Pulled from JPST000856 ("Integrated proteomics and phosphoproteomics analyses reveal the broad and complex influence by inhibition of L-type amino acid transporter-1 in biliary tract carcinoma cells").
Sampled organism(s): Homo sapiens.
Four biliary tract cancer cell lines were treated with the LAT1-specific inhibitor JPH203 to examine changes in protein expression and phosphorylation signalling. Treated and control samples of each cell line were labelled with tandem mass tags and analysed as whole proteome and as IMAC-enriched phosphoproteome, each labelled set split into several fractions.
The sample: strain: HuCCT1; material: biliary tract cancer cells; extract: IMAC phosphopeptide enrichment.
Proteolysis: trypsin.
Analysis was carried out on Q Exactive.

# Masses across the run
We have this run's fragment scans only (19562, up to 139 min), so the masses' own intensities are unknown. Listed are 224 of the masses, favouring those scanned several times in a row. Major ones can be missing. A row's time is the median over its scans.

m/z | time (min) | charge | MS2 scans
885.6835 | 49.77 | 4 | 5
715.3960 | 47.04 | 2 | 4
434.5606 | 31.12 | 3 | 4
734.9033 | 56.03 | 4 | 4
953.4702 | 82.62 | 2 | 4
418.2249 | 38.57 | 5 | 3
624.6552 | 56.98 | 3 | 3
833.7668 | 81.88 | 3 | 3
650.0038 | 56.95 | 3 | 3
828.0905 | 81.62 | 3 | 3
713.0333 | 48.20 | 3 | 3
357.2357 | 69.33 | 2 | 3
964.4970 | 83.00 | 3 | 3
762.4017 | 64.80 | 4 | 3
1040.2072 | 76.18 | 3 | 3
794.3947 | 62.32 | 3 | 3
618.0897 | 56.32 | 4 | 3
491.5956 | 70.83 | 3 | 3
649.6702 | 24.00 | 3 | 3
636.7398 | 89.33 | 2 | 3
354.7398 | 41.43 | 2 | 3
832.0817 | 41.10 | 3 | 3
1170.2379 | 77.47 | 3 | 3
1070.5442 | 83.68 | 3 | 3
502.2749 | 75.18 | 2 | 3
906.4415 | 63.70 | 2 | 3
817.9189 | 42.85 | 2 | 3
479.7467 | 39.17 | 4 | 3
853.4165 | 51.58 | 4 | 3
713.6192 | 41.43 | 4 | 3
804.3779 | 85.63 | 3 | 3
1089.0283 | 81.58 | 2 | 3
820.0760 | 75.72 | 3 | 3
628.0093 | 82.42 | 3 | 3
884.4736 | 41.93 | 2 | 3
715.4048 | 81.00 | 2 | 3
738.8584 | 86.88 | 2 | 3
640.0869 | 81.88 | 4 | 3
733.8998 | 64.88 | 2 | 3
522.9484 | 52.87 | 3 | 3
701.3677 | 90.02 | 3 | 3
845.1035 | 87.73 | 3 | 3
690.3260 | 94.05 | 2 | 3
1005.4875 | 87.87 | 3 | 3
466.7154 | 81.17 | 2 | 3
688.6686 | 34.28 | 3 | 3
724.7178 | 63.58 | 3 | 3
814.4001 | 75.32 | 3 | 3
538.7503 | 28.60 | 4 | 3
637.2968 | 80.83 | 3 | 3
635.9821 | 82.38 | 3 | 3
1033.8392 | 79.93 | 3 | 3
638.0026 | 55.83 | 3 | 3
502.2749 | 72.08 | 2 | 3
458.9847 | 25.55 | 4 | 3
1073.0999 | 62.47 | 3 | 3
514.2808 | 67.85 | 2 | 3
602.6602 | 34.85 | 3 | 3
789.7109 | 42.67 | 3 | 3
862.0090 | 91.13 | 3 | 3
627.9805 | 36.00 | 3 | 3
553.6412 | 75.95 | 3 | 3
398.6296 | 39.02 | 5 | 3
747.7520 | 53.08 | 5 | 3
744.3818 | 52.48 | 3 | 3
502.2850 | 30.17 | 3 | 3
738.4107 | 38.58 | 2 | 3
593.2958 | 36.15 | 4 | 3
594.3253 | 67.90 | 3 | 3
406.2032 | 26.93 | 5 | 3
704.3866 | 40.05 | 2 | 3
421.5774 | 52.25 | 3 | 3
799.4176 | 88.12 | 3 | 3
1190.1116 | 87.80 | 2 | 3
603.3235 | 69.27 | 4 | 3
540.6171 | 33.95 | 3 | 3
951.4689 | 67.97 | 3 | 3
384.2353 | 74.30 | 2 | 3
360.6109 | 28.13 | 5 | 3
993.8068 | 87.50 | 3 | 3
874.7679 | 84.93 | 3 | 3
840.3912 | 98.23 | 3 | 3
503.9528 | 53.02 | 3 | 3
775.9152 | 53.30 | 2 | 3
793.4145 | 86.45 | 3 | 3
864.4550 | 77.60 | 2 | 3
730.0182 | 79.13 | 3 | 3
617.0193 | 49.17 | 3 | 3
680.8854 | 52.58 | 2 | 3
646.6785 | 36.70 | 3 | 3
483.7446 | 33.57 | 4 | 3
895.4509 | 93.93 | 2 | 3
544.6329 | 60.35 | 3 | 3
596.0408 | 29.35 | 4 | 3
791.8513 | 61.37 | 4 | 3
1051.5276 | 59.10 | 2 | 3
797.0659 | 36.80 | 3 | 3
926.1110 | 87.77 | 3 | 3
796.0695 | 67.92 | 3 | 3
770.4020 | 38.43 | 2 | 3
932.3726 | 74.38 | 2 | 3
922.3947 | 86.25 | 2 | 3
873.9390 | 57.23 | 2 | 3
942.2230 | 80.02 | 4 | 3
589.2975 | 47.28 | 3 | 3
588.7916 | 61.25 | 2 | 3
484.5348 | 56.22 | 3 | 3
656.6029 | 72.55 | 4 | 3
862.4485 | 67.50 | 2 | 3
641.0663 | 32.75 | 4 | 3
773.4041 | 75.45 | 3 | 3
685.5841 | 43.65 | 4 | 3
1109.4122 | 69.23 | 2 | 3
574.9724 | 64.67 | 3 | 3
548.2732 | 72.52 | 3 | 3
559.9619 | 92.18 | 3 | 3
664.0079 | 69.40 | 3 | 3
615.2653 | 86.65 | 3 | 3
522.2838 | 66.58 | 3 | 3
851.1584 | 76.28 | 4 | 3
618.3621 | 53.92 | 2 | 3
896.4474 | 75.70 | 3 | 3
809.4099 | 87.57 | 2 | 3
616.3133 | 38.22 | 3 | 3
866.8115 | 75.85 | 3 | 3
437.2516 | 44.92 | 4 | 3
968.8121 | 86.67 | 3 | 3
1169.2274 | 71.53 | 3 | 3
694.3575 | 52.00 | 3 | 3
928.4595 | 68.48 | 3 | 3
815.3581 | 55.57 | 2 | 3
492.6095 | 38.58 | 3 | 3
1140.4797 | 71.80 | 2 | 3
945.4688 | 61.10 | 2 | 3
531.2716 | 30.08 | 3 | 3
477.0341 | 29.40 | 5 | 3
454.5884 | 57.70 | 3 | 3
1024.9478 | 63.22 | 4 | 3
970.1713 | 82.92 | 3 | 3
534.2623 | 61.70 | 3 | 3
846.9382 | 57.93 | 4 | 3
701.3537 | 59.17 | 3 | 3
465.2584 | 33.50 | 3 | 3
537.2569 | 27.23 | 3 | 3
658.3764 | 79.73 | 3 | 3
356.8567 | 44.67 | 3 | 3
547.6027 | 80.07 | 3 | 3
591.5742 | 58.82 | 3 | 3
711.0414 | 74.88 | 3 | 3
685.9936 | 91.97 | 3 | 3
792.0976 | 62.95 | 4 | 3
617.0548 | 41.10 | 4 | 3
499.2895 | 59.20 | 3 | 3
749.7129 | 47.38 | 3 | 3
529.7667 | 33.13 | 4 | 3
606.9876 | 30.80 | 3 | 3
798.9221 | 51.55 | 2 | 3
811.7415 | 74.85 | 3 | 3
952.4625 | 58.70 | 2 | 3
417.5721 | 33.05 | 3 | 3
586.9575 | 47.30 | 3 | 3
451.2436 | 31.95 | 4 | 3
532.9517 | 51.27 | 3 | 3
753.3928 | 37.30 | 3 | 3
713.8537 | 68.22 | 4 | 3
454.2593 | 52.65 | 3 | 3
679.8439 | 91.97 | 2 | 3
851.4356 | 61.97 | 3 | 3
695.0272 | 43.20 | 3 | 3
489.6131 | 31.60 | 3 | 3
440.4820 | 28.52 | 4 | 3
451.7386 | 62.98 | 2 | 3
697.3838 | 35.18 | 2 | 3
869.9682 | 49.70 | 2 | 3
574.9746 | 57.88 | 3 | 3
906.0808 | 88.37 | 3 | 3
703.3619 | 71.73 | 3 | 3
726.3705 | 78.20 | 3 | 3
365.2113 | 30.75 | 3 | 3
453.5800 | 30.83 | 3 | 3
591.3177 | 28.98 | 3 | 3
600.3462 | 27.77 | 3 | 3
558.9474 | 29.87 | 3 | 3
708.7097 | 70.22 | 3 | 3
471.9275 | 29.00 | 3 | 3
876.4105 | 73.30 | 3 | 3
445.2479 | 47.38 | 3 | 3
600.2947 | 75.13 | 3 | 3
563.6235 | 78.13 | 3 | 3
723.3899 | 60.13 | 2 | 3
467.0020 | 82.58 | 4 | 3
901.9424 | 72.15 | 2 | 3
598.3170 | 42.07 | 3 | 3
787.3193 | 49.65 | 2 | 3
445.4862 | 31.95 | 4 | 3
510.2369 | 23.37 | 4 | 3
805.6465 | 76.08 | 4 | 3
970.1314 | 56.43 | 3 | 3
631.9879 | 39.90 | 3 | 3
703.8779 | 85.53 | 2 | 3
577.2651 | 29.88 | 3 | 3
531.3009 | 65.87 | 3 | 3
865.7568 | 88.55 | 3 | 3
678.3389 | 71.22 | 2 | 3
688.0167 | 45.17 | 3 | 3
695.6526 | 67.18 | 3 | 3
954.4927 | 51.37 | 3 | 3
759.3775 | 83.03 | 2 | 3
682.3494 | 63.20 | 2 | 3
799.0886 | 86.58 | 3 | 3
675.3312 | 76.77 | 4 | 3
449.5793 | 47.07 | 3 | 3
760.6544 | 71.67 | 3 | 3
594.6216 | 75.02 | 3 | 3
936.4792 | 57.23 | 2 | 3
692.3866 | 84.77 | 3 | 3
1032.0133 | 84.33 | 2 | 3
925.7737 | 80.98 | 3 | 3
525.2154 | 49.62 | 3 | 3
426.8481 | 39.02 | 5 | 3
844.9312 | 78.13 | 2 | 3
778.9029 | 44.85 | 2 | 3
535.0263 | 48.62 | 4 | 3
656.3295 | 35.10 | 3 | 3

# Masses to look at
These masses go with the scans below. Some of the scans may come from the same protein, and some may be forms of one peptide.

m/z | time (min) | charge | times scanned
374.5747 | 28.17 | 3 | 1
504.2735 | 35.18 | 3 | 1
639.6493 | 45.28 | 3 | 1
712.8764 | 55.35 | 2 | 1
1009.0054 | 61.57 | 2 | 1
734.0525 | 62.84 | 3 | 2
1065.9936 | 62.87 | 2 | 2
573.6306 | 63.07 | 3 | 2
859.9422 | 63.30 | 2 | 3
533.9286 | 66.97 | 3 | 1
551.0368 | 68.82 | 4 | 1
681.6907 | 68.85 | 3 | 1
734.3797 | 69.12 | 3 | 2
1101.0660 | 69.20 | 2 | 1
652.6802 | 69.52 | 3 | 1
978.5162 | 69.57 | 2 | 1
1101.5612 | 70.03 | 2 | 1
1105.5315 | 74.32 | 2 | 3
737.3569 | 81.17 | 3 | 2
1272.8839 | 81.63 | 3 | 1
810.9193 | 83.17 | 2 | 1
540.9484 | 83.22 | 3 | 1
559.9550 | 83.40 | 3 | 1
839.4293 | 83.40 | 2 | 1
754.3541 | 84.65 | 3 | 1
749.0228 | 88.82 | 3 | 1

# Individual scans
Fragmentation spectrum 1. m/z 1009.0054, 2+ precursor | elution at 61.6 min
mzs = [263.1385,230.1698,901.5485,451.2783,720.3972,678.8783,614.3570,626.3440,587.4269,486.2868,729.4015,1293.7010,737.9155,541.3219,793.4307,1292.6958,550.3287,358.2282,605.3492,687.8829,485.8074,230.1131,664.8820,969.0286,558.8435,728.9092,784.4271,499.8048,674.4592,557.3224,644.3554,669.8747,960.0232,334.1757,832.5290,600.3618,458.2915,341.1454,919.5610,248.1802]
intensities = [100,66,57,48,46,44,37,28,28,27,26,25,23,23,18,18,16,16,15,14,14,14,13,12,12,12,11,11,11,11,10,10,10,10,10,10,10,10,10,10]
Peptide call: (tmt)-K(tmt)STGS(ph)PTQETQAPF (0.98)
Source protein: a variant or close relative of Zinc finger protein 185 (ZNF185, O15231)
Matched peaks: internal-TQ (230.1131) | cleaved tag (230.1698) | y2 (263.1385) | y3 (334.1757) | b7-H3PO4^2 (550.3287) | b1 (587.4269) | b8-H3PO4^2 (614.3570) | b2 (674.4592) | b9-H3PO4^2 (678.8783) | b10-H3PO4^2 (729.4015) | b11-H3PO4^2 (793.4307) | b4 (832.5290) | b5-H3PO4 (901.5485) | precursor-H3PO4^2 (960.0232)

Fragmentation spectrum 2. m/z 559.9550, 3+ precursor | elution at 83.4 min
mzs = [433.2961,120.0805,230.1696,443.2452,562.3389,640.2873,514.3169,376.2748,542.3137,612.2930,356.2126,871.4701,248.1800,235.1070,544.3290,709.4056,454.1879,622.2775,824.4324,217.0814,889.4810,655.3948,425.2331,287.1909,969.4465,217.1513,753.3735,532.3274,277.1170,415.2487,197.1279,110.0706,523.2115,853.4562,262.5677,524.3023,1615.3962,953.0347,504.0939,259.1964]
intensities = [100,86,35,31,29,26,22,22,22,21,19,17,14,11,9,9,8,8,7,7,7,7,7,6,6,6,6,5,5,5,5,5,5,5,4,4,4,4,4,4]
Peptide call: (tmt)-GS(ph)SVLTDFEGK(tmt) (0.99)
Source protein: Zinc finger protein 185 (ZNF185, O15231)
Matched peaks: imm(F) (120.0805) | internal-TD (217.0814) | y2^2 (217.1513) | cleaved tag (230.1696) | a1 (259.1964) | internal-FE (277.1170) | b1 (287.1909) | b2-H3PO4 (356.2126) | y1 (376.2748) | y2 (433.2961) | b3-H3PO4 (443.2452) | b2 (454.1879) | b3-H2O (523.2115) | b4-H3PO4 (542.3137) | y3-H2O (544.3290) | y3 (562.3389) | a4 (612.2930) | b4-H2O (622.2775) | b4 (640.2873) | b5-H3PO4 (655.3948) | y4 (709.4056) | b5 (753.3735) | y5 (824.4324) | b7-H3PO4 (871.4701) | b7 (969.4465)

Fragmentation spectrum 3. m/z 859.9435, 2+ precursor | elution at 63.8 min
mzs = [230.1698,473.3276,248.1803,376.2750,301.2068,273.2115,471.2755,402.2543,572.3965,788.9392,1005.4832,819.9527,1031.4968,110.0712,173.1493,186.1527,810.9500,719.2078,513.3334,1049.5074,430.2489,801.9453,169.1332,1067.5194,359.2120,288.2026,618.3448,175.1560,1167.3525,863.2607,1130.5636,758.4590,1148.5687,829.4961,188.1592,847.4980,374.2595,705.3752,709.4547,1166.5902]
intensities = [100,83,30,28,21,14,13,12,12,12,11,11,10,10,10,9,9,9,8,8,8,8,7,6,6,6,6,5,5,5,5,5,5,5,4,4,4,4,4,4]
Peptide call: (tmt)-ATS(ph)FSSAGEVPK(tmt) (0.70) or (tmt)-ATSFS(ph)SAGEVPK(tmt) (0.20) or (tmt)-ATSFSS(ph)AGEVPK(tmt) (0.10)
Too few site-determining ions to place the modification firmly.
Source protein: Zinc finger protein 185 (ZNF185, O15231)
Matched peaks, taking the likeliest candidate: cleaved tag (230.1698) | a1 (273.2115) | b1 (301.2068) | a2 (374.2595) | y1 (376.2750) | b2 (402.2543) | b3-H3PO4 (471.2755) | y2 (473.3276) | y3 (572.3965) | b4-H3PO4 (618.3448) | b5-H3PO4 (705.3752) | y5 (758.4590) | precursor-H3PO4^2 (810.9500) | y6 (829.4961) | b9-H3PO4 (1049.5074) | b10-H3PO4 (1148.5687)

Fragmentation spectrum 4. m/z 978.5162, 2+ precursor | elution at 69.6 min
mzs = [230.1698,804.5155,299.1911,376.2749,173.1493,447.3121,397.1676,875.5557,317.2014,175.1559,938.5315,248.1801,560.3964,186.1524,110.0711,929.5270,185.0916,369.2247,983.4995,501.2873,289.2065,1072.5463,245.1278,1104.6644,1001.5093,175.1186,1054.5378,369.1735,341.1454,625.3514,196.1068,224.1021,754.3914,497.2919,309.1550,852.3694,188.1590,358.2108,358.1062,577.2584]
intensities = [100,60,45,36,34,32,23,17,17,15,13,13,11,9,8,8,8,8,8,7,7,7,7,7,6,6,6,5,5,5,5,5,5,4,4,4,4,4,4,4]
Peptide call: (tmt)-S(ph)PTQETQAPFIAK(tmt) (0.98)
Source protein: a variant or close relative of Zinc finger protein 185 (ZNF185, O15231)
Matched peaks: cleaved tag (230.1698) | internal-PF (245.1278) | internal-PFI (358.2108) | a1 (369.1735) | y1 (376.2749) | b1 (397.1676) | y2 (447.3121) | b3-H3PO4 (497.2919) | y3 (560.3964) | b3-H2O (577.2584) | b4-H3PO4 (625.3514) | b5-H3PO4 (754.3914) | y5 (804.5155) | b5 (852.3694) | y6 (875.5557) | precursor-H3PO4^2 (929.5270) | b7-H3PO4 (983.4995) | b8-H3PO4 (1054.5378) | y8 (1104.6644)

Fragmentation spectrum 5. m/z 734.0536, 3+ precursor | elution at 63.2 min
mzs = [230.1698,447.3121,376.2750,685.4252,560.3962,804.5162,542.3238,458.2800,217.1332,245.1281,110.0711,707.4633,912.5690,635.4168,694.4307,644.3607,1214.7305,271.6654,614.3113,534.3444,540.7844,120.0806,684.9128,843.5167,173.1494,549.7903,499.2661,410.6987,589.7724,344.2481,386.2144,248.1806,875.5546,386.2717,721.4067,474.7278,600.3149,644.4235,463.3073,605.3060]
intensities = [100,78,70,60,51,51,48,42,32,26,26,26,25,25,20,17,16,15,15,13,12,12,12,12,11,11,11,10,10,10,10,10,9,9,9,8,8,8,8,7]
Peptide call: (tmt)-RSS(ph)PTQETQAPFIAK(tmt) selected as M+1 (0.85) or (tmt)-RS(ph)SPTQETQAPFIAK(tmt) selected as M+1 (0.15)
Too few site-determining ions to place the modification firmly.
Source protein: a variant or close relative of Zinc finger protein 185 (ZNF185, O15231)
Matched peaks, taking the likeliest candidate: imm(F) (120.0806) | internal-PF-CO (217.1332) | cleaved tag (230.1698) | internal-PF (245.1281) | b3-H3PO4^2 (271.6654) | y1 (376.2750) | b1 (386.2717) | b5-H2O^2 (410.6987) | y2 (447.3121) | b6-H2O^2 (474.7278) | b7-H3PO4^2 (499.2661) | b3-H3PO4 (542.3238) | b8-H3PO4^2 (549.7903) | y3 (560.3962) | b8-H2O^2 (589.7724) | y14^3 (605.3060) | y4 (707.4633) | y5 (804.5162) | y6 (875.5546)

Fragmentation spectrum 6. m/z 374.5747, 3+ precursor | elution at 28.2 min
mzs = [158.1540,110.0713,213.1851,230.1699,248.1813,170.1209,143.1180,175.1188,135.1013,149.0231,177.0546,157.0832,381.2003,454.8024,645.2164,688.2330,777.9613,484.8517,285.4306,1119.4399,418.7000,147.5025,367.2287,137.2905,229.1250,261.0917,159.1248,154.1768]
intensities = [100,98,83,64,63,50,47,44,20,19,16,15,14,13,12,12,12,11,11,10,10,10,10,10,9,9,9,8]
Peptide call: no reliable match

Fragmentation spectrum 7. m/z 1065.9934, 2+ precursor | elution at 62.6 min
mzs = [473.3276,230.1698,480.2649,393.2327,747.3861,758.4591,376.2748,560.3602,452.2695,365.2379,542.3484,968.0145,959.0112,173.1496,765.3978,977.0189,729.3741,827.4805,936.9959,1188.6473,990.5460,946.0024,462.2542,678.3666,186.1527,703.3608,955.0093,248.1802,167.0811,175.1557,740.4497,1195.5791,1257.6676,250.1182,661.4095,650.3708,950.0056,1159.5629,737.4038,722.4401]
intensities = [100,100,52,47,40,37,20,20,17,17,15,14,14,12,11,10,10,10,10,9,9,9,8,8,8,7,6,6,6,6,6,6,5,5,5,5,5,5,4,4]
Peptide call: (tmt)-YSPTS(ph)PTYS(ph)PTSPK(tmt) (0.90) or (tmt)-YSPTSPT(ph)YS(ph)PTSPK(tmt) (0.05)
Too few site-determining ions to place the modification firmly.
Source protein: DNA-directed RNA polymerase II subunit RPB1 (POLR2A, P24928)
Matched peaks, taking the likeliest candidate: cleaved tag (230.1698) | a1 (365.2379) | y1 (376.2748) | b1 (393.2327) | a2 (452.2695) | b2-H2O (462.2542) | y2 (473.3276) | b2 (480.2649) | y3-H2O (542.3484) | y3 (560.3602) | a4 (650.3708) | y4 (661.4095) | b4 (678.3666) | y5-H2O (740.4497) | b5-H3PO4 (747.3861) | y5 (758.4591) | y6-H3PO4 (827.4805) | y7-H3PO4 (990.5460) | y9-H3PO4 (1188.6473)

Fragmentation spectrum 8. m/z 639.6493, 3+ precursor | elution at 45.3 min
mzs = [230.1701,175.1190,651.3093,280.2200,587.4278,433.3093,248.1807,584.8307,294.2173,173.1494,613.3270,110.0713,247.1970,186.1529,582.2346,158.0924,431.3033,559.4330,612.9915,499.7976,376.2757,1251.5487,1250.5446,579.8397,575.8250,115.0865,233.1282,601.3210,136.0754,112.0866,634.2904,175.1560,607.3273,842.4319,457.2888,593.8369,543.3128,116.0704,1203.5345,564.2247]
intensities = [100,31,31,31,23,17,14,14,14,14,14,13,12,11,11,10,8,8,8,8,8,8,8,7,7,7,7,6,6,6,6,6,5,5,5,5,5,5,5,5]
Peptide call: (tmt)-K(tmt)PPC(cam)GST(ph)PYSER (0.85)
Source protein: Zinc finger protein 185 (ZNF185, O15231)
Matched peaks: imm(R-NH3) (112.0866) | imm(Y) (136.0754) | y1-NH3 (158.0924) | y1 (175.1190) | cleaved tag (230.1701) | b1^2 (294.2173) | b5^2 (499.7976) | b6^2 (543.3128) | a1 (559.4330) | b7-H3PO4^2 (584.8307) | b1 (587.4278) | y5 (651.3093)

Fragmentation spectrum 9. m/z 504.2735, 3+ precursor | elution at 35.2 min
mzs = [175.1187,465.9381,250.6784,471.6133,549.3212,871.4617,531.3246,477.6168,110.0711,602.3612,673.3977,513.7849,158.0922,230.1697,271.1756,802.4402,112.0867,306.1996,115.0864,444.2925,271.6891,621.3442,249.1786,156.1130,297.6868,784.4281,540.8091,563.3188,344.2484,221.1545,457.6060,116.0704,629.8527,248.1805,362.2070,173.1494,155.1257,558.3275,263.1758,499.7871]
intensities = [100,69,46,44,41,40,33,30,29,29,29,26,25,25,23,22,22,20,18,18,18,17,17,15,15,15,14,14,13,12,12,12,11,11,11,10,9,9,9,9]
Peptide call: (tmt)-RRS(ph)EAASGVLR (0.99)
Source protein: Zinc finger protein 185 (ZNF185, O15231)
Matched peaks: imm(R-NH3) (112.0867) | y1-NH3 (158.0922) | y1 (175.1187) | cleaved tag (230.1697) | b2-NH3^2 (263.1758) | y2-NH3 (271.1756) | b2^2 (271.6891) | b3-H3PO4^2 (306.1996) | y4 (444.2925) | precursor-H3PO4^3 (471.6133) | b8-H3PO4^2 (513.7849) | y5 (531.3246) | b9-H3PO4^2 (563.3188) | y6 (602.3612) | y7 (673.3977) | y8-H2O (784.4281) | y8 (802.4402) | y9-H3PO4 (871.4617)

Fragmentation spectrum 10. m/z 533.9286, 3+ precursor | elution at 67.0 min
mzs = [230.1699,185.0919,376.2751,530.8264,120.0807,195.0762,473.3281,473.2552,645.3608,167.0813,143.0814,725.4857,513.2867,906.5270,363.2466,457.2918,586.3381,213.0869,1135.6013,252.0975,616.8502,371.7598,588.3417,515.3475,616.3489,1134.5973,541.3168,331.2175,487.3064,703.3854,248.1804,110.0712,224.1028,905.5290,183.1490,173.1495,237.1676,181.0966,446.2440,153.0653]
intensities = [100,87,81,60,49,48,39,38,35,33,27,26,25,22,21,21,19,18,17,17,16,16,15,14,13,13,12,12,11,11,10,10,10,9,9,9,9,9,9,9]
Peptide call: (ac)-S(ph)TGGDFGNPLRK(tmt) (0.85) or (ac)-ST(ph)GGDFGNPLRK(tmt) (0.15)
Too few site-determining ions to place the modification firmly.
Source protein: Ras-related protein Rab-6A (RAB6A, P20340)
Matched peaks, taking the likeliest candidate: imm(F) (120.0807) | b2-H3PO4 (213.0869) | cleaved tag (230.1699) | y4-NH3^2 (363.2466) | y4^2 (371.7598) | y1 (376.2751) | y6^2 (457.2918) | y2-NH3 (515.3475) | y7^2 (530.8264) | y8^2 (588.3417) | y9^2 (616.8502) | y10^2 (645.3608) | y4-NH3 (725.4857)

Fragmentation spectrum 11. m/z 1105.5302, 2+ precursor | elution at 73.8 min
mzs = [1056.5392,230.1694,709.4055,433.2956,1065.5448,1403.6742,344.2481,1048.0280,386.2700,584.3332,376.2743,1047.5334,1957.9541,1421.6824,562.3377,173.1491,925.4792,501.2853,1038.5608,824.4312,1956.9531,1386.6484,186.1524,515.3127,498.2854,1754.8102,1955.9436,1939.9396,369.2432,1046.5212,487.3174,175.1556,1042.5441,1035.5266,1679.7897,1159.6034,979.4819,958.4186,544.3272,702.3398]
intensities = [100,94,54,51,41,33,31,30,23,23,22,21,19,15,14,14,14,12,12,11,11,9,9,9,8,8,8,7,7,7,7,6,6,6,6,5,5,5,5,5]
Peptide call: (tmt)-RES(ph)C(cam)GSSVLTDFEGK(tmt) (0.50) or (tmt)-RESC(cam)GS(ph)SVLTDFEGK(tmt) (0.25) or (tmt)-RESC(cam)GSS(ph)VLTDFEGK(tmt) (0.20)
Too few site-determining ions to place the modification firmly.
Source protein: Zinc finger protein 185 (ZNF185, O15231)
Matched peaks, taking the likeliest candidate: cleaved tag (230.1694) | y1 (376.2743) | b1 (386.2700) | y2 (433.2956) | a2 (487.3174) | b2-NH3 (498.2854) | b2 (515.3127) | y3-H2O (544.3272) | y3 (562.3377) | b3-H3PO4 (584.3332) | b11-H3PO4^2 (702.3398) | y4 (709.4055) | y5 (824.4312) | y6 (925.4792) | y7 (1038.5608) | precursor-H3PO4^2 (1056.5392) | b11-H3PO4 (1403.6742) | b13-H3PO4 (1679.7897)

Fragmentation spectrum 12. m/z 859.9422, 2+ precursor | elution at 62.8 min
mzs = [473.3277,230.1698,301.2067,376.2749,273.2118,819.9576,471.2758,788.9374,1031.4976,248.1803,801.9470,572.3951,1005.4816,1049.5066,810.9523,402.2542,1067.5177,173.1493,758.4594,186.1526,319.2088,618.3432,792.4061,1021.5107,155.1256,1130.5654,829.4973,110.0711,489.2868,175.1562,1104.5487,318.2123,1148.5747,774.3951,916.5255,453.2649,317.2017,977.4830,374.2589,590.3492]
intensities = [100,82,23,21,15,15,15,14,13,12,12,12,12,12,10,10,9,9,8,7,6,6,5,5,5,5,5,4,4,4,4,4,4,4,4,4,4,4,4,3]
Peptide call: (tmt)-ATSFS(ph)SAGEVPK(tmt) (0.75) or (tmt)-ATS(ph)FSSAGEVPK(tmt) (0.20) or (tmt)-ATSFSS(ph)AGEVPK(tmt) (0.05)
Too few site-determining ions to place the modification firmly.
Source protein: Zinc finger protein 185 (ZNF185, O15231)
Matched peaks, taking the likeliest candidate: cleaved tag (230.1698) | a1 (273.2118) | b1 (301.2067) | a2 (374.2589) | y1 (376.2749) | b2 (402.2542) | b3-H2O (471.2758) | y2 (473.3277) | b3 (489.2868) | y3 (572.3951) | b4-H2O (618.3432) | y5 (758.4594) | b6-H3PO4 (792.4061) | precursor-H3PO4^2 (810.9523) | y6 (829.4973) | y7 (916.5255) | b9-H3PO4 (1049.5066) | b10-H3PO4 (1148.5747)

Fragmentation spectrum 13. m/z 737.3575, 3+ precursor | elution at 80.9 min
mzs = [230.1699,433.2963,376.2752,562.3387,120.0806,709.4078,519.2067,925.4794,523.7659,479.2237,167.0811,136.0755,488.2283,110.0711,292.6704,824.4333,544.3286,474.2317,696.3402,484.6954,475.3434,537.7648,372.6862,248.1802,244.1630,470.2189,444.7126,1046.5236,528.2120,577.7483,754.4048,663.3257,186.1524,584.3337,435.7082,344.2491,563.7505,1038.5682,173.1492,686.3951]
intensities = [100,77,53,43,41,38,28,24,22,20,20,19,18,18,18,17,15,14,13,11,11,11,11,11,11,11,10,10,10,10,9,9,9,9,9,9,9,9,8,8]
Relative to scan 2, this peptide measures about 532.21 Da heavier. Shared peaks include that scan's y1, y2, y3, y4 and y5.
Peptide call: (tmt)-RES(ph)C(cam)GSSVLTDFEGK(tmt) (0.98)
Source protein: Zinc finger protein 185 (ZNF185, O15231)
Matched peaks: imm(F) (120.0806) | cleaved tag (230.1699) | b3-H3PO4^2 (292.6704) | b4-H3PO4^2 (372.6862) | y1 (376.2752) | y2 (433.2963) | b6-H3PO4^2 (444.7126) | b6-H2O^2 (484.6954) | b7-H3PO4^2 (488.2283) | b7-H2O^2 (528.2120) | b8-H3PO4^2 (537.7648) | y3-H2O (544.3286) | y3 (562.3387) | b8-H2O^2 (577.7483) | b3-H3PO4 (584.3337) | y4 (709.4078) | y5 (824.4333) | y6 (925.4794) | y7 (1038.5682)

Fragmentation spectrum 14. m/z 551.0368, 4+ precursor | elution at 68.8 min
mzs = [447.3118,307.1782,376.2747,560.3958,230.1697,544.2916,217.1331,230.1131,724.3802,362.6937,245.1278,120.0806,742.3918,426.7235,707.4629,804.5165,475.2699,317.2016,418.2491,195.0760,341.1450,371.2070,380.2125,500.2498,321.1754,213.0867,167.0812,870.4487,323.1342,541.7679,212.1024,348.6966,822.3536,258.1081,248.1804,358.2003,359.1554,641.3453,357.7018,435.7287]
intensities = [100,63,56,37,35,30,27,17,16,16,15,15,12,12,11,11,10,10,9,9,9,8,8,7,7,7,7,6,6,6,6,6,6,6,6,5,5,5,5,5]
Relative to scan 4, this peptide measures about 245.10 Da heavier. Shared peaks include that scan's y1, y2, y3 and y5.
Peptide call: (tmt)-STGS(ph)PTQETQAPFIAK(tmt) (0.99)
Source protein: a variant or close relative of Zinc finger protein 185 (ZNF185, O15231)
Matched peaks: imm(F) (120.0806) | internal-TQ-H2O (212.1024) | internal-PF-CO (217.1331) | internal-TQ (230.1131) | cleaved tag (230.1697) | internal-PF (245.1278) | internal-QE (258.1081) | b1 (317.2016) | internal-TQE-H2O (341.1450) | internal-TQE (359.1554) | y1 (376.2747) | b2 (418.2491) | y2 (447.3118) | b3 (475.2699) | b4-H3PO4 (544.2916) | y3 (560.3958) | b5-H3PO4 (641.3453) | y4 (707.4629) | b6-H3PO4 (742.3918) | y5 (804.5165) | b6-H2O (822.3536) | b7-H3PO4 (870.4487)

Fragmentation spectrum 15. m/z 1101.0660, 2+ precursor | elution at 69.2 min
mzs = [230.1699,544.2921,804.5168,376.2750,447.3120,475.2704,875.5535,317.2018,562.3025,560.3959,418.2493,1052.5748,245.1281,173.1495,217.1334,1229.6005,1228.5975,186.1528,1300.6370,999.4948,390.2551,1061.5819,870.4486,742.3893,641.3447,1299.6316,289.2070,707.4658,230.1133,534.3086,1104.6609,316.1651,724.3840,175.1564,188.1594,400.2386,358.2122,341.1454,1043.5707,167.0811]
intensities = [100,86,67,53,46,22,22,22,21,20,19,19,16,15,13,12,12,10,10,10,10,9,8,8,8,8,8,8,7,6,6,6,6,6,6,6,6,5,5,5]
Same neutral mass as scan 14, in a different charge state and at about the same time. A modification may sit on another residue here, which would move the fragments between the two sites. Recurring here: that scan's b1, b2, b3, y1, y2, y3, y4 and y5.
Peptide call: (tmt)-STGSPT(ph)QETQAPFIAK(tmt) (0.85) or (tmt)-STGS(ph)PTQETQAPFIAK(tmt) (0.15)
Too few site-determining ions to place the modification firmly.
Source protein: a variant or close relative of Zinc finger protein 185 (ZNF185, O15231)
Matched peaks, taking the likeliest candidate: internal-PF-CO (217.1334) | internal-TQ (230.1133) | cleaved tag (230.1699) | internal-PF (245.1281) | a1 (289.2070) | internal-APF (316.1651) | b1 (317.2018) | internal-PFI (358.2122) | y1 (376.2750) | a2 (390.2551) | b2-H2O (400.2386) | b2 (418.2493) | y2 (447.3120) | b3 (475.2704) | a4 (534.3086) | b4-H2O (544.2921) | y3 (560.3959) | b4 (562.3025) | b5-H2O (641.3447) | y4 (707.4658) | b6-H3PO4 (742.3893) | y5 (804.5168) | b7-H3PO4 (870.4486) | y6 (875.5535) | b8-H3PO4 (999.4948) | y8 (1104.6609) | b10-H3PO4 (1228.5975) | b10-H3PO4+i (1229.6005) | b11-H3PO4 (1299.6316) | b11-H3PO4+i (1300.6370)

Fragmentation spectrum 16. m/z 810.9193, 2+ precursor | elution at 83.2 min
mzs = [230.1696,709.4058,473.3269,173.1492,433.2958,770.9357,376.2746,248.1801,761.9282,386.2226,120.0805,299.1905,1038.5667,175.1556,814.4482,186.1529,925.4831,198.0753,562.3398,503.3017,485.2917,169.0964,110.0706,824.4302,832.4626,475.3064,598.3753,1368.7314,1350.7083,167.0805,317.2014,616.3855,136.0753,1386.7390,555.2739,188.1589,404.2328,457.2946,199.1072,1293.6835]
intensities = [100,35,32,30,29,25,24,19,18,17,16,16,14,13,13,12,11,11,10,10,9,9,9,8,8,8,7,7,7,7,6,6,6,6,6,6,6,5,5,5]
Against scan 2, this peptide measures about 57.02 Da lighter. The peaks in common include that scan's y1, y2, y3, y4 and y5.
Peptide call: (tmt)-SSVLT(ph)DFEGK(tmt) (0.50) or (tmt)-SS(ph)VLTDFEGK(tmt) (0.35) or (tmt)-S(ph)SVLTDFEGK(tmt) (0.10)
Too few site-determining ions to place the modification firmly.
Source protein: Zinc finger protein 185 (ZNF185, O15231)
Matched peaks, taking the likeliest candidate: imm(F) (120.0805) | cleaved tag (230.1696) | b1 (317.2014) | y1 (376.2746) | b2-H2O (386.2226) | b2 (404.2328) | y2 (433.2958) | a3 (475.3064) | b3-H2O (485.2917) | b3 (503.3017) | y3 (562.3398) | b4-H2O (598.3753) | b4 (616.3855) | y4 (709.4058) | precursor-H3PO4^2 (761.9282) | b6-H3PO4 (814.4482) | y5 (824.4302)

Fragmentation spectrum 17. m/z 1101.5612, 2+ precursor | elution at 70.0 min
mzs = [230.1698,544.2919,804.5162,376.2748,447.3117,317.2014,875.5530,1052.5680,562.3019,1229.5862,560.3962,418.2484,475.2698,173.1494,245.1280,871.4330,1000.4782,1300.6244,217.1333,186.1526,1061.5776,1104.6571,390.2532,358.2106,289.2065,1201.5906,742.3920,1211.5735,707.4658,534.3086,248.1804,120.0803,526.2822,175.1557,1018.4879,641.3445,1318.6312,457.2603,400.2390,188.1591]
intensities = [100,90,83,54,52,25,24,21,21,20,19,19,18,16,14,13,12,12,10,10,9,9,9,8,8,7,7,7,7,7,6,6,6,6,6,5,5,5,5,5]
Against scan 14, this peptide measures about 0.99 Da heavier. Recurring here: that scan's b1, b2, b3, y1, y2, y3, y4 and y5.
Peptide call: (tmt)-STGSPT(ph)Q(deam)ETQAPFIAK(tmt) (0.90)
Source protein: a variant or close relative of Zinc finger protein 185 (ZNF185, O15231)
Matched peaks: imm(F) (120.0803) | internal-PF-CO (217.1333) | cleaved tag (230.1698) | internal-PF (245.1280) | a1 (289.2065) | b1 (317.2014) | internal-PFI (358.2106) | y1 (376.2748) | a2 (390.2532) | b2-H2O (400.2390) | b2 (418.2484) | y2 (447.3117) | b3-H2O (457.2603) | b3 (475.2698) | a4 (534.3086) | b4-H2O (544.2919) | y3 (560.3962) | b4 (562.3019) | b5-H2O (641.3445) | y4 (707.4658) | b6-H3PO4 (742.3920) | y5 (804.5162) | b7-H3PO4 (871.4330) | y6 (875.5530) | b8-H3PO4 (1000.4782) | precursor-H3PO4^2 (1052.5680) | y8 (1104.6571) | b10-H3PO4 (1229.5862) | b11-H3PO4 (1300.6244)

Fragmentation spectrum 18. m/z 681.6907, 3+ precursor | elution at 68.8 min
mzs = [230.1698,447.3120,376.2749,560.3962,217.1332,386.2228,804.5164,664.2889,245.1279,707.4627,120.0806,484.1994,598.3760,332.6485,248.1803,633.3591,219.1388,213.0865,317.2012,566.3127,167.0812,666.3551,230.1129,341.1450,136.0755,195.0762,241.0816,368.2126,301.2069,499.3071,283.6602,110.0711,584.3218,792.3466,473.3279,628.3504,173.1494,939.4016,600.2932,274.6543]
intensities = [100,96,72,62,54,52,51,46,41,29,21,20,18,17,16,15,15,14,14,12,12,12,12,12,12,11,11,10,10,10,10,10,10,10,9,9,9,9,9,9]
Compared with scan 4, this peptide measures about 87.03 Da heavier. The peaks in common include that scan's y1, y2, y3 and y5. Shifted by that mass: that scan's b1 to 484.1994 (b2 here), b5 to 939.4016 (b6 here).
Peptide call: (tmt)-SS(ph)PTQETQAPFIAK(tmt) (0.98)
Source protein: a variant or close relative of Zinc finger protein 185 (ZNF185, O15231)
Matched peaks: imm(F) (120.0806) | internal-PF-CO (217.1332) | internal-TQ (230.1129) | cleaved tag (230.1698) | internal-PF (245.1279) | b1 (317.2012) | y1 (376.2749) | b2-H3PO4 (386.2228) | y2 (447.3120) | b2 (484.1994) | y3 (560.3962) | b4-H3PO4 (584.3218) | b4-H2O (664.2889) | y4 (707.4627) | b5-H2O (792.3466) | y5 (804.5164) | b6 (939.4016)

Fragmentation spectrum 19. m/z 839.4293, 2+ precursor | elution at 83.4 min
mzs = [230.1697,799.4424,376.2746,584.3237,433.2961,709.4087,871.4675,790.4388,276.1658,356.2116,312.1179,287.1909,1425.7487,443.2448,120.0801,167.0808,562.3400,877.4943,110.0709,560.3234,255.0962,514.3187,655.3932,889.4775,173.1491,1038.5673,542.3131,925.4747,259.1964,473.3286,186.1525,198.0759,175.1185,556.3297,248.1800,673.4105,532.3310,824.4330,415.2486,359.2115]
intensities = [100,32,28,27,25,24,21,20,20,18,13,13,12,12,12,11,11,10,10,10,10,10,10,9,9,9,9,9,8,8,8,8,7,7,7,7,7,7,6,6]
Same neutral mass as scan 2, at another charge and at about the same time. The peaks in common include scan 2's b1, y1, y2, y3, y4 and y5.
Peptide call: (tmt)-GS(ph)SVLTDFEGK(tmt) (0.85) or (tmt)-GSS(ph)VLTDFEGK(tmt) (0.15)
Too few site-determining ions to place the modification firmly.
Source protein: Zinc finger protein 185 (ZNF185, O15231)
Matched peaks, taking the likeliest candidate: imm(F) (120.0801) | cleaved tag (230.1697) | a1 (259.1964) | b1 (287.1909) | b2-H3PO4 (356.2116) | y1 (376.2746) | y2 (433.2961) | b3-H3PO4 (443.2448) | b4-H3PO4 (542.3131) | y3 (562.3400) | b5-H3PO4 (655.3932) | y4 (709.4087) | precursor-H3PO4^2 (790.4388) | y5 (824.4330) | b7-H3PO4 (871.4675) | y6 (925.4747) | y7 (1038.5673)

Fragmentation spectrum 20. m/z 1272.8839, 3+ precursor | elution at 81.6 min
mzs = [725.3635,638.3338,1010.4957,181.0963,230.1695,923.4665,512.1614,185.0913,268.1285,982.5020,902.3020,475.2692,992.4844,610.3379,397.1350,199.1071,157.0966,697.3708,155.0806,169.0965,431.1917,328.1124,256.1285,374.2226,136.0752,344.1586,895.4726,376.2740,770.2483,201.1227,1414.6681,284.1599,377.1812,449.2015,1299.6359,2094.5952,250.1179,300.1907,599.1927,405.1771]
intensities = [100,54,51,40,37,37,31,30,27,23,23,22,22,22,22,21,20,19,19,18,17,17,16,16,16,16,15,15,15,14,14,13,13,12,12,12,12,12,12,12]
Peptide call: (tmt)-GSTYSPTSPGYSPTSPTYSLTSPAISPDDS(ph)DEEN (0.20) or (tmt)-GSTYSPTSPGYSPTSPTYSLTSPAIS(ph)PDDSDEEN (0.20) or (tmt)-GSTYSPTSPGYSPTSPTYSLTS(ph)PAISPDDSDEEN (0.10) or (tmt)-GSTYSPTSPGYSPTS(ph)PTYSLTSPAISPDDSDEEN (0.05)
Too few site-determining ions to place the modification firmly.
Source protein: DNA-directed RNA polymerase II subunit RPB1 (POLR2A, P24928), if the peptide is right
Matched peaks, taking the likeliest candidate: imm(Y) (136.0752) | cleaved tag (230.1695) | internal-SPA (256.1285) | internal-PDD (328.1124) | b2 (374.2226) | internal-SPGY (405.1771) | internal-TYSP (449.2015) | b3 (475.2692) | a4 (610.3379) | b4 (638.3338) | a5 (697.3708) | b5 (725.3635) | a7 (895.4726) | y8-H3PO4 (902.3020) | b7 (923.4665) | a8 (982.5020) | b8-H2O (992.4844) | b8 (1010.4957) | b12 (1414.6681)

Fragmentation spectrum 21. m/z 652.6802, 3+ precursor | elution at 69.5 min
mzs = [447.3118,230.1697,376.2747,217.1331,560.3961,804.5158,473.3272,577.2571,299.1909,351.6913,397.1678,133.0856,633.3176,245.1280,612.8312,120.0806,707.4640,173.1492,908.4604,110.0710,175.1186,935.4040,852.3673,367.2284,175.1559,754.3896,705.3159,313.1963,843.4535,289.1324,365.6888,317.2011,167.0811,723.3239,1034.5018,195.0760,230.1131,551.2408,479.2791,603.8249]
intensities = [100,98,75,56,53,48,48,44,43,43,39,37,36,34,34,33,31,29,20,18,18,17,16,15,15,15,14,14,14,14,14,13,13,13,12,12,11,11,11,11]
Same neutral mass as scan 4, at another charge and at about the same time. The peaks in common include scan 4's b1, b5, y1, y2, y3 and y5.
Peptide call: (tmt)-S(ph)PTQETQAPFIAK(tmt) (0.98)
Source protein: a variant or close relative of Zinc finger protein 185 (ZNF185, O15231)
Matched peaks: imm(F) (120.0806) | internal-PF-CO (217.1331) | internal-TQ (230.1131) | cleaved tag (230.1697) | internal-PF (245.1280) | y1 (376.2747) | b1 (397.1678) | y2 (447.3118) | y3 (560.3961) | b3-H2O (577.2571) | b4-H2O (705.3159) | y4 (707.4640) | b4 (723.3239) | b5-H3PO4 (754.3896) | y5 (804.5158) | b5 (852.3673) | b6-H2O (935.4040)

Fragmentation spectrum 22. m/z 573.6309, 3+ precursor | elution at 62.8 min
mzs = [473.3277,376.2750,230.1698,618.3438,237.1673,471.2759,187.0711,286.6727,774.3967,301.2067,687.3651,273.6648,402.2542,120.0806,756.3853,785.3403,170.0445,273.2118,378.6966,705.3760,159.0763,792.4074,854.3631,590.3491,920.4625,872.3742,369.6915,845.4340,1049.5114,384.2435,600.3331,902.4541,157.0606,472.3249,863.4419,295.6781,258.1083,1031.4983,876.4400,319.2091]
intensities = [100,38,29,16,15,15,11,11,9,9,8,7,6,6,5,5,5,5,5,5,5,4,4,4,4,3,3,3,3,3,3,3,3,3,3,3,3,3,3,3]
Peptide call: (tmt)-ATS(ph)FSSAGEVPK(tmt) (0.95)
Source protein: Zinc finger protein 185 (ZNF185, O15231)
Matched peaks: imm(F) (120.0806) | internal-SA (159.0763) | internal-GE (187.0711) | cleaved tag (230.1698) | y2^2 (237.1673) | internal-AGE (258.1083) | a1 (273.2118) | b1 (301.2067) | y1 (376.2750) | b2-H2O (384.2435) | b2 (402.2542) | b3-H3PO4 (471.2759) | y2 (473.3277) | b4-H3PO4 (618.3438) | b5-H3PO4 (705.3760) | b5-H2O (785.3403) | b6-H3PO4 (792.4074) | b7-H3PO4 (863.4419) | b6-H2O (872.3742) | b8-H3PO4 (920.4625) | b9-H3PO4 (1049.5114)

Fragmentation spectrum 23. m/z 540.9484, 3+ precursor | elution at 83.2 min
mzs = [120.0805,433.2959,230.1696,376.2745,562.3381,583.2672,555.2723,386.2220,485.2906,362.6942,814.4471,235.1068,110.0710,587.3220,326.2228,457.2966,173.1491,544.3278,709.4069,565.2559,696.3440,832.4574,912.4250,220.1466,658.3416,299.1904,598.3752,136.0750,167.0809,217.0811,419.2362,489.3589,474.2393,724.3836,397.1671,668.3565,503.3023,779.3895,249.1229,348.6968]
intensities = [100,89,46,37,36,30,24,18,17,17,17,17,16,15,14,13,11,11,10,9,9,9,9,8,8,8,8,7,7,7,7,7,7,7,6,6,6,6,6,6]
Against scan 2, the neutral mass is about 57.02 Da lighter. Recurring here: that scan's y1, y2, y3 and y4. Moved by the same mass: that scan's b2 to 397.1671 (b1 here), b4 to 583.2672 (b3 here), b5 to 696.3440 (b4 here), b7 to 912.4250 (b6 here).
Peptide call: (tmt)-S(ph)SVLTDFEGK(tmt) (0.98)
Source protein: Zinc finger protein 185 (ZNF185, O15231)
Matched peaks: imm(F) (120.0805) | internal-TD (217.0811) | cleaved tag (230.1696) | y1 (376.2745) | b2-H3PO4 (386.2220) | b1 (397.1671) | y2 (433.2959) | b3-H3PO4 (485.2906) | y3-H2O (544.3278) | a3 (555.2723) | y3 (562.3381) | b3-H2O (565.2559) | b3 (583.2672) | b4-H3PO4 (598.3752) | a4 (668.3565) | b4 (696.3440) | y4 (709.4069) | b5-H2O (779.3895) | b6-H3PO4 (814.4471) | b6 (912.4250)

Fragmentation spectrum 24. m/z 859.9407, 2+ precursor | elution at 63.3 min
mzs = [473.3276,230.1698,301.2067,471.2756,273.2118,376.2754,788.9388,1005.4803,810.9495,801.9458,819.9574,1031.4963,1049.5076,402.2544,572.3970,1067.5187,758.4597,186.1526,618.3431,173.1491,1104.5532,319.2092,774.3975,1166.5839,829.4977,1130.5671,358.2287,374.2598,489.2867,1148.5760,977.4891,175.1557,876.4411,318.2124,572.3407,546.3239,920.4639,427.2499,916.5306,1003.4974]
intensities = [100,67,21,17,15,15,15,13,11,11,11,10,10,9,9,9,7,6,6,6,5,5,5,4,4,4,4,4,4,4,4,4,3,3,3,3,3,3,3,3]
The same neutral mass as scan 22, at another charge. A modification may sit on another residue here, which would move the fragments between the two sites. Shared peaks include that scan's b1, b2, y1 and y2.
Peptide call: (tmt)-ATSFS(ph)SAGEVPK(tmt) (0.75) or (tmt)-ATS(ph)FSSAGEVPK(tmt) (0.20)
Too few site-determining ions to place the modification firmly.
Source protein: Zinc finger protein 185 (ZNF185, O15231)
Matched peaks, taking the likeliest candidate: cleaved tag (230.1698) | a1 (273.2118) | b1 (301.2067) | a2 (374.2598) | y1 (376.2754) | b2 (402.2544) | b3-H2O (471.2756) | y2 (473.3276) | b3 (489.2867) | y3 (572.3970) | b4-H2O (618.3431) | y5 (758.4597) | precursor-H3PO4^2 (810.9495) | y6 (829.4977) | y7 (916.5306) | b8-H3PO4 (920.4639) | b9-H3PO4 (1049.5076) | b10-H3PO4 (1148.5760)

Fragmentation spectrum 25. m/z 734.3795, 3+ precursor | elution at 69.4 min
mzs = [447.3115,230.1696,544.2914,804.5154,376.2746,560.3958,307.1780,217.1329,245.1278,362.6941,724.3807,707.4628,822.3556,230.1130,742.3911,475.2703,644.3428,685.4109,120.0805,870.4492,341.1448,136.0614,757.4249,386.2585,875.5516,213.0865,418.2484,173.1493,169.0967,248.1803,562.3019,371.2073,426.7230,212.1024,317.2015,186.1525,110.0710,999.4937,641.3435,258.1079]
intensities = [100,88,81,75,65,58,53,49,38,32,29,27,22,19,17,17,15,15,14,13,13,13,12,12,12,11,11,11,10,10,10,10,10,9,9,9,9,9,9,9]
The same neutral mass as scan 15, in a different charge state and at about the same time. A modification may sit on another residue here, which would move the fragments between the two sites. The peaks in common include scan 15's b2, b3, y1, y2, y3, y4, y5 and y6.
Peptide call: (tmt)-STGS(ph)PTQETQAPFIAK(tmt) (0.80) or (tmt)-STGSPT(ph)QETQAPFIAK(tmt) (0.15)
Too few site-determining ions to place the modification firmly.
Source protein: a variant or close relative of Zinc finger protein 185 (ZNF185, O15231)
Matched peaks, taking the likeliest candidate: imm(F) (120.0805) | internal-AP (169.0967) | internal-TQ-H2O (212.1024) | internal-PF-CO (217.1329) | internal-TQ (230.1130) | cleaved tag (230.1696) | internal-PF (245.1278) | internal-QE (258.1079) | b1 (317.2015) | y1 (376.2746) | b2 (418.2484) | y2 (447.3115) | b3 (475.2703) | b4-H3PO4 (544.2914) | y3 (560.3958) | b5-H3PO4 (641.3435) | y4 (707.4628) | b6-H3PO4 (742.3911) | y5 (804.5154) | b6-H2O (822.3556) | b7-H3PO4 (870.4492) | y6 (875.5516) | b8-H3PO4 (999.4937)

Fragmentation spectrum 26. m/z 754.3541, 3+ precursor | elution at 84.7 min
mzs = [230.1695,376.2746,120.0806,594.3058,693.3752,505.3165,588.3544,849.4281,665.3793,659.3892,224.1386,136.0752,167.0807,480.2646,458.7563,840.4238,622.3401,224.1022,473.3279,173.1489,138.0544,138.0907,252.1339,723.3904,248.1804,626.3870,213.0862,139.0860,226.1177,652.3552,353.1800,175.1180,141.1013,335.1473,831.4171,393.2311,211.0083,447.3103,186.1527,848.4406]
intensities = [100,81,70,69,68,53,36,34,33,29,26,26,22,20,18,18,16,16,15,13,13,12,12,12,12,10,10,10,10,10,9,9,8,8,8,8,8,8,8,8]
Peptide call: (tmt)-YSNVSS(ph)IEDSFAM(ox)EK(tmt) (0.50) or (tmt)-YSNVS(ph)SIEDSFAM(ox)EK(tmt) (0.35) or (tmt)-YSNVSSIEDS(ph)FAM(ox)EK(tmt) (0.10)
Too few site-determining ions to place the modification firmly.
Source protein: Zinc finger protein 185 (ZNF185, O15231)
Matched peaks, taking the likeliest candidate: imm(F) (120.0806) | imm(Y) (136.0752) | cleaved tag (230.1695) | y1 (376.2746) | b1 (393.2311) | b2 (480.2646) | y2 (505.3165) | y3-CH4SO (588.3544) | b3 (594.3058) | y3 (652.3552) | y4-CH4SO (659.3892) | a4 (665.3793) | b4 (693.3752) | y4 (723.3904) | b6-H3PO4 (849.4281)

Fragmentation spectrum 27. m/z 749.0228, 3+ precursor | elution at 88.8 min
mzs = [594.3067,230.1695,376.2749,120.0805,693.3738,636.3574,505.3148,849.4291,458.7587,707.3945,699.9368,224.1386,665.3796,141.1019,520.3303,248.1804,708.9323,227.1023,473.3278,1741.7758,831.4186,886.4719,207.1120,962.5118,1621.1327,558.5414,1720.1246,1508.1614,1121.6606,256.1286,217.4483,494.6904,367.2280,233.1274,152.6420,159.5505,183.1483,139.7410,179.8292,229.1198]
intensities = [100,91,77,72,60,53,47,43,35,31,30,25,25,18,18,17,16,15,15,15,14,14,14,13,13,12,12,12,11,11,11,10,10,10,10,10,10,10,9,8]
Peptide call: (tmt)-YSNVSS(ph)IEDSFAMEK(tmt) (0.55) or (tmt)-YSNVS(ph)SIEDSFAMEK(tmt) (0.35) or (tmt)-YSNVSSIEDS(ph)FAMEK(tmt) (0.05)
Too few site-determining ions to place the modification firmly.
Source protein: Zinc finger protein 185 (ZNF185, O15231)
Matched peaks, taking the likeliest candidate: imm(F) (120.0805) | cleaved tag (230.1695) | y1 (376.2749) | y2 (505.3148) | b3 (594.3067) | y3 (636.3574) | a4 (665.3796) | b4 (693.3738) | y4 (707.3945) | b6-H3PO4 (849.4291) | b7-H3PO4 (962.5118)

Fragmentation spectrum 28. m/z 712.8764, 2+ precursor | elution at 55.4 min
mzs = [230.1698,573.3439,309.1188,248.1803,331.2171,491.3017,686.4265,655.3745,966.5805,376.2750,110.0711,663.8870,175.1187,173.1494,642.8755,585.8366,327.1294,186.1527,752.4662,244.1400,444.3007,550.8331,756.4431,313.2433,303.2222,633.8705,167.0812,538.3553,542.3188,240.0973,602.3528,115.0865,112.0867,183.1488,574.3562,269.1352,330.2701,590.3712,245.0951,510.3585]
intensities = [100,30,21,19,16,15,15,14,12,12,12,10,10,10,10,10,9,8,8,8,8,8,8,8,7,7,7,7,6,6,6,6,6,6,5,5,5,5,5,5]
Peptide call: (tmt)-TIELPSGRS(ph)R (0.90) or (tmt)-TIELPS(ph)GRSR (0.10)
Too few site-determining ions to place the modification firmly.
Source protein: Zinc finger protein 185 (ZNF185, O15231)
Matched peaks, taking the likeliest candidate: imm(R-NH3) (112.0867) | y1 (175.1187) | cleaved tag (230.1698) | y2-H3PO4 (244.1400) | a1 (303.2222) | b1 (331.2171) | b2 (444.3007) | b8^2 (542.3188) | b3 (573.3439) | precursor-H3PO4^2 (663.8870) | b4 (686.4265)

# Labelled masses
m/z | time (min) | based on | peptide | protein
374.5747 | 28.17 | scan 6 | unknown | -
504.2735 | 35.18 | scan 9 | (tmt)-RRS(ph)EAASGVLR | ZNF185
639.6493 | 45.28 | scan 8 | (tmt)-K(tmt)PPC(cam)GST(ph)PYSER | ZNF185
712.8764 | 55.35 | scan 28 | (tmt)-TIELPSGRS(ph)R (site uncertain) | ZNF185
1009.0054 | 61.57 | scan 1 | (tmt)-K(tmt)STGS(ph)PTQETQAPF | a variant or close relative of ZNF185
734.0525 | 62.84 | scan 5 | (tmt)-RSS(ph)PTQETQAPFIAK(tmt) selected as M+1 (site uncertain) | a variant or close relative of ZNF185
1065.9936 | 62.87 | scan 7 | (tmt)-YSPTS(ph)PTYS(ph)PTSPK(tmt) (site uncertain) | POLR2A
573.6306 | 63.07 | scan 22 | (tmt)-ATS(ph)FSSAGEVPK(tmt) | ZNF185
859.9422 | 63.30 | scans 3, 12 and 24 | (tmt)-ATSFS(ph)SAGEVPK(tmt) (site uncertain) | ZNF185
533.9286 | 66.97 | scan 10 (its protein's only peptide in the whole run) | (ac)-S(ph)TGGDFGNPLRK(tmt) (site uncertain) | RAB6A (rests on one peptide)
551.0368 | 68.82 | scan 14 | (tmt)-STGS(ph)PTQETQAPFIAK(tmt) | a variant or close relative of ZNF185
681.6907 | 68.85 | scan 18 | (tmt)-SS(ph)PTQETQAPFIAK(tmt) | a variant or close relative of ZNF185
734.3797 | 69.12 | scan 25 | (tmt)-STGS(ph)PTQETQAPFIAK(tmt) (site uncertain) | a variant or close relative of ZNF185
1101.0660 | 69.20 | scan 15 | (tmt)-STGSPT(ph)QETQAPFIAK(tmt) (site uncertain) | a variant or close relative of ZNF185
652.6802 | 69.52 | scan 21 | (tmt)-S(ph)PTQETQAPFIAK(tmt) | a variant or close relative of ZNF185
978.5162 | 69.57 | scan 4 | (tmt)-S(ph)PTQETQAPFIAK(tmt) | a variant or close relative of ZNF185
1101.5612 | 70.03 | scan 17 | (tmt)-STGSPT(ph)Q(deam)ETQAPFIAK(tmt) | a variant or close relative of ZNF185
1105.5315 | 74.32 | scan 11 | (tmt)-RES(ph)C(cam)GSSVLTDFEGK(tmt) (site uncertain) | ZNF185
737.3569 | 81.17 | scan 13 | (tmt)-RES(ph)C(cam)GSSVLTDFEGK(tmt) | ZNF185
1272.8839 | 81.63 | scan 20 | (tmt)-GSTYSPTSPGYSPTSPTYSLTSPAISPDDS(ph)DEEN (only a guess) | POLR2A, if the peptide is right
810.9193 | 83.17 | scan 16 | (tmt)-SSVLT(ph)DFEGK(tmt) (site uncertain) | ZNF185
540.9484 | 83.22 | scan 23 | (tmt)-S(ph)SVLTDFEGK(tmt) | ZNF185
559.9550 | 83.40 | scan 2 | (tmt)-GS(ph)SVLTDFEGK(tmt) | ZNF185
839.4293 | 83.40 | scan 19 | (tmt)-GS(ph)SVLTDFEGK(tmt) (site uncertain) | ZNF185
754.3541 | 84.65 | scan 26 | (tmt)-YSNVSS(ph)IEDSFAM(ox)EK(tmt) (site uncertain) | ZNF185
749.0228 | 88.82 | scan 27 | (tmt)-YSNVSS(ph)IEDSFAMEK(tmt) (site uncertain) | ZNF185

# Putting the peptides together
- Scans 1, 2, 3, 4, 5, 8, 9, 11, 12, 13, 14, 15, 16, 17, 18, 19, 21, 22, 23, 24, 25, 26, 27 and 28: 13 peptides of Zinc finger protein 185 (ZNF185, O15231) or of its close relatives.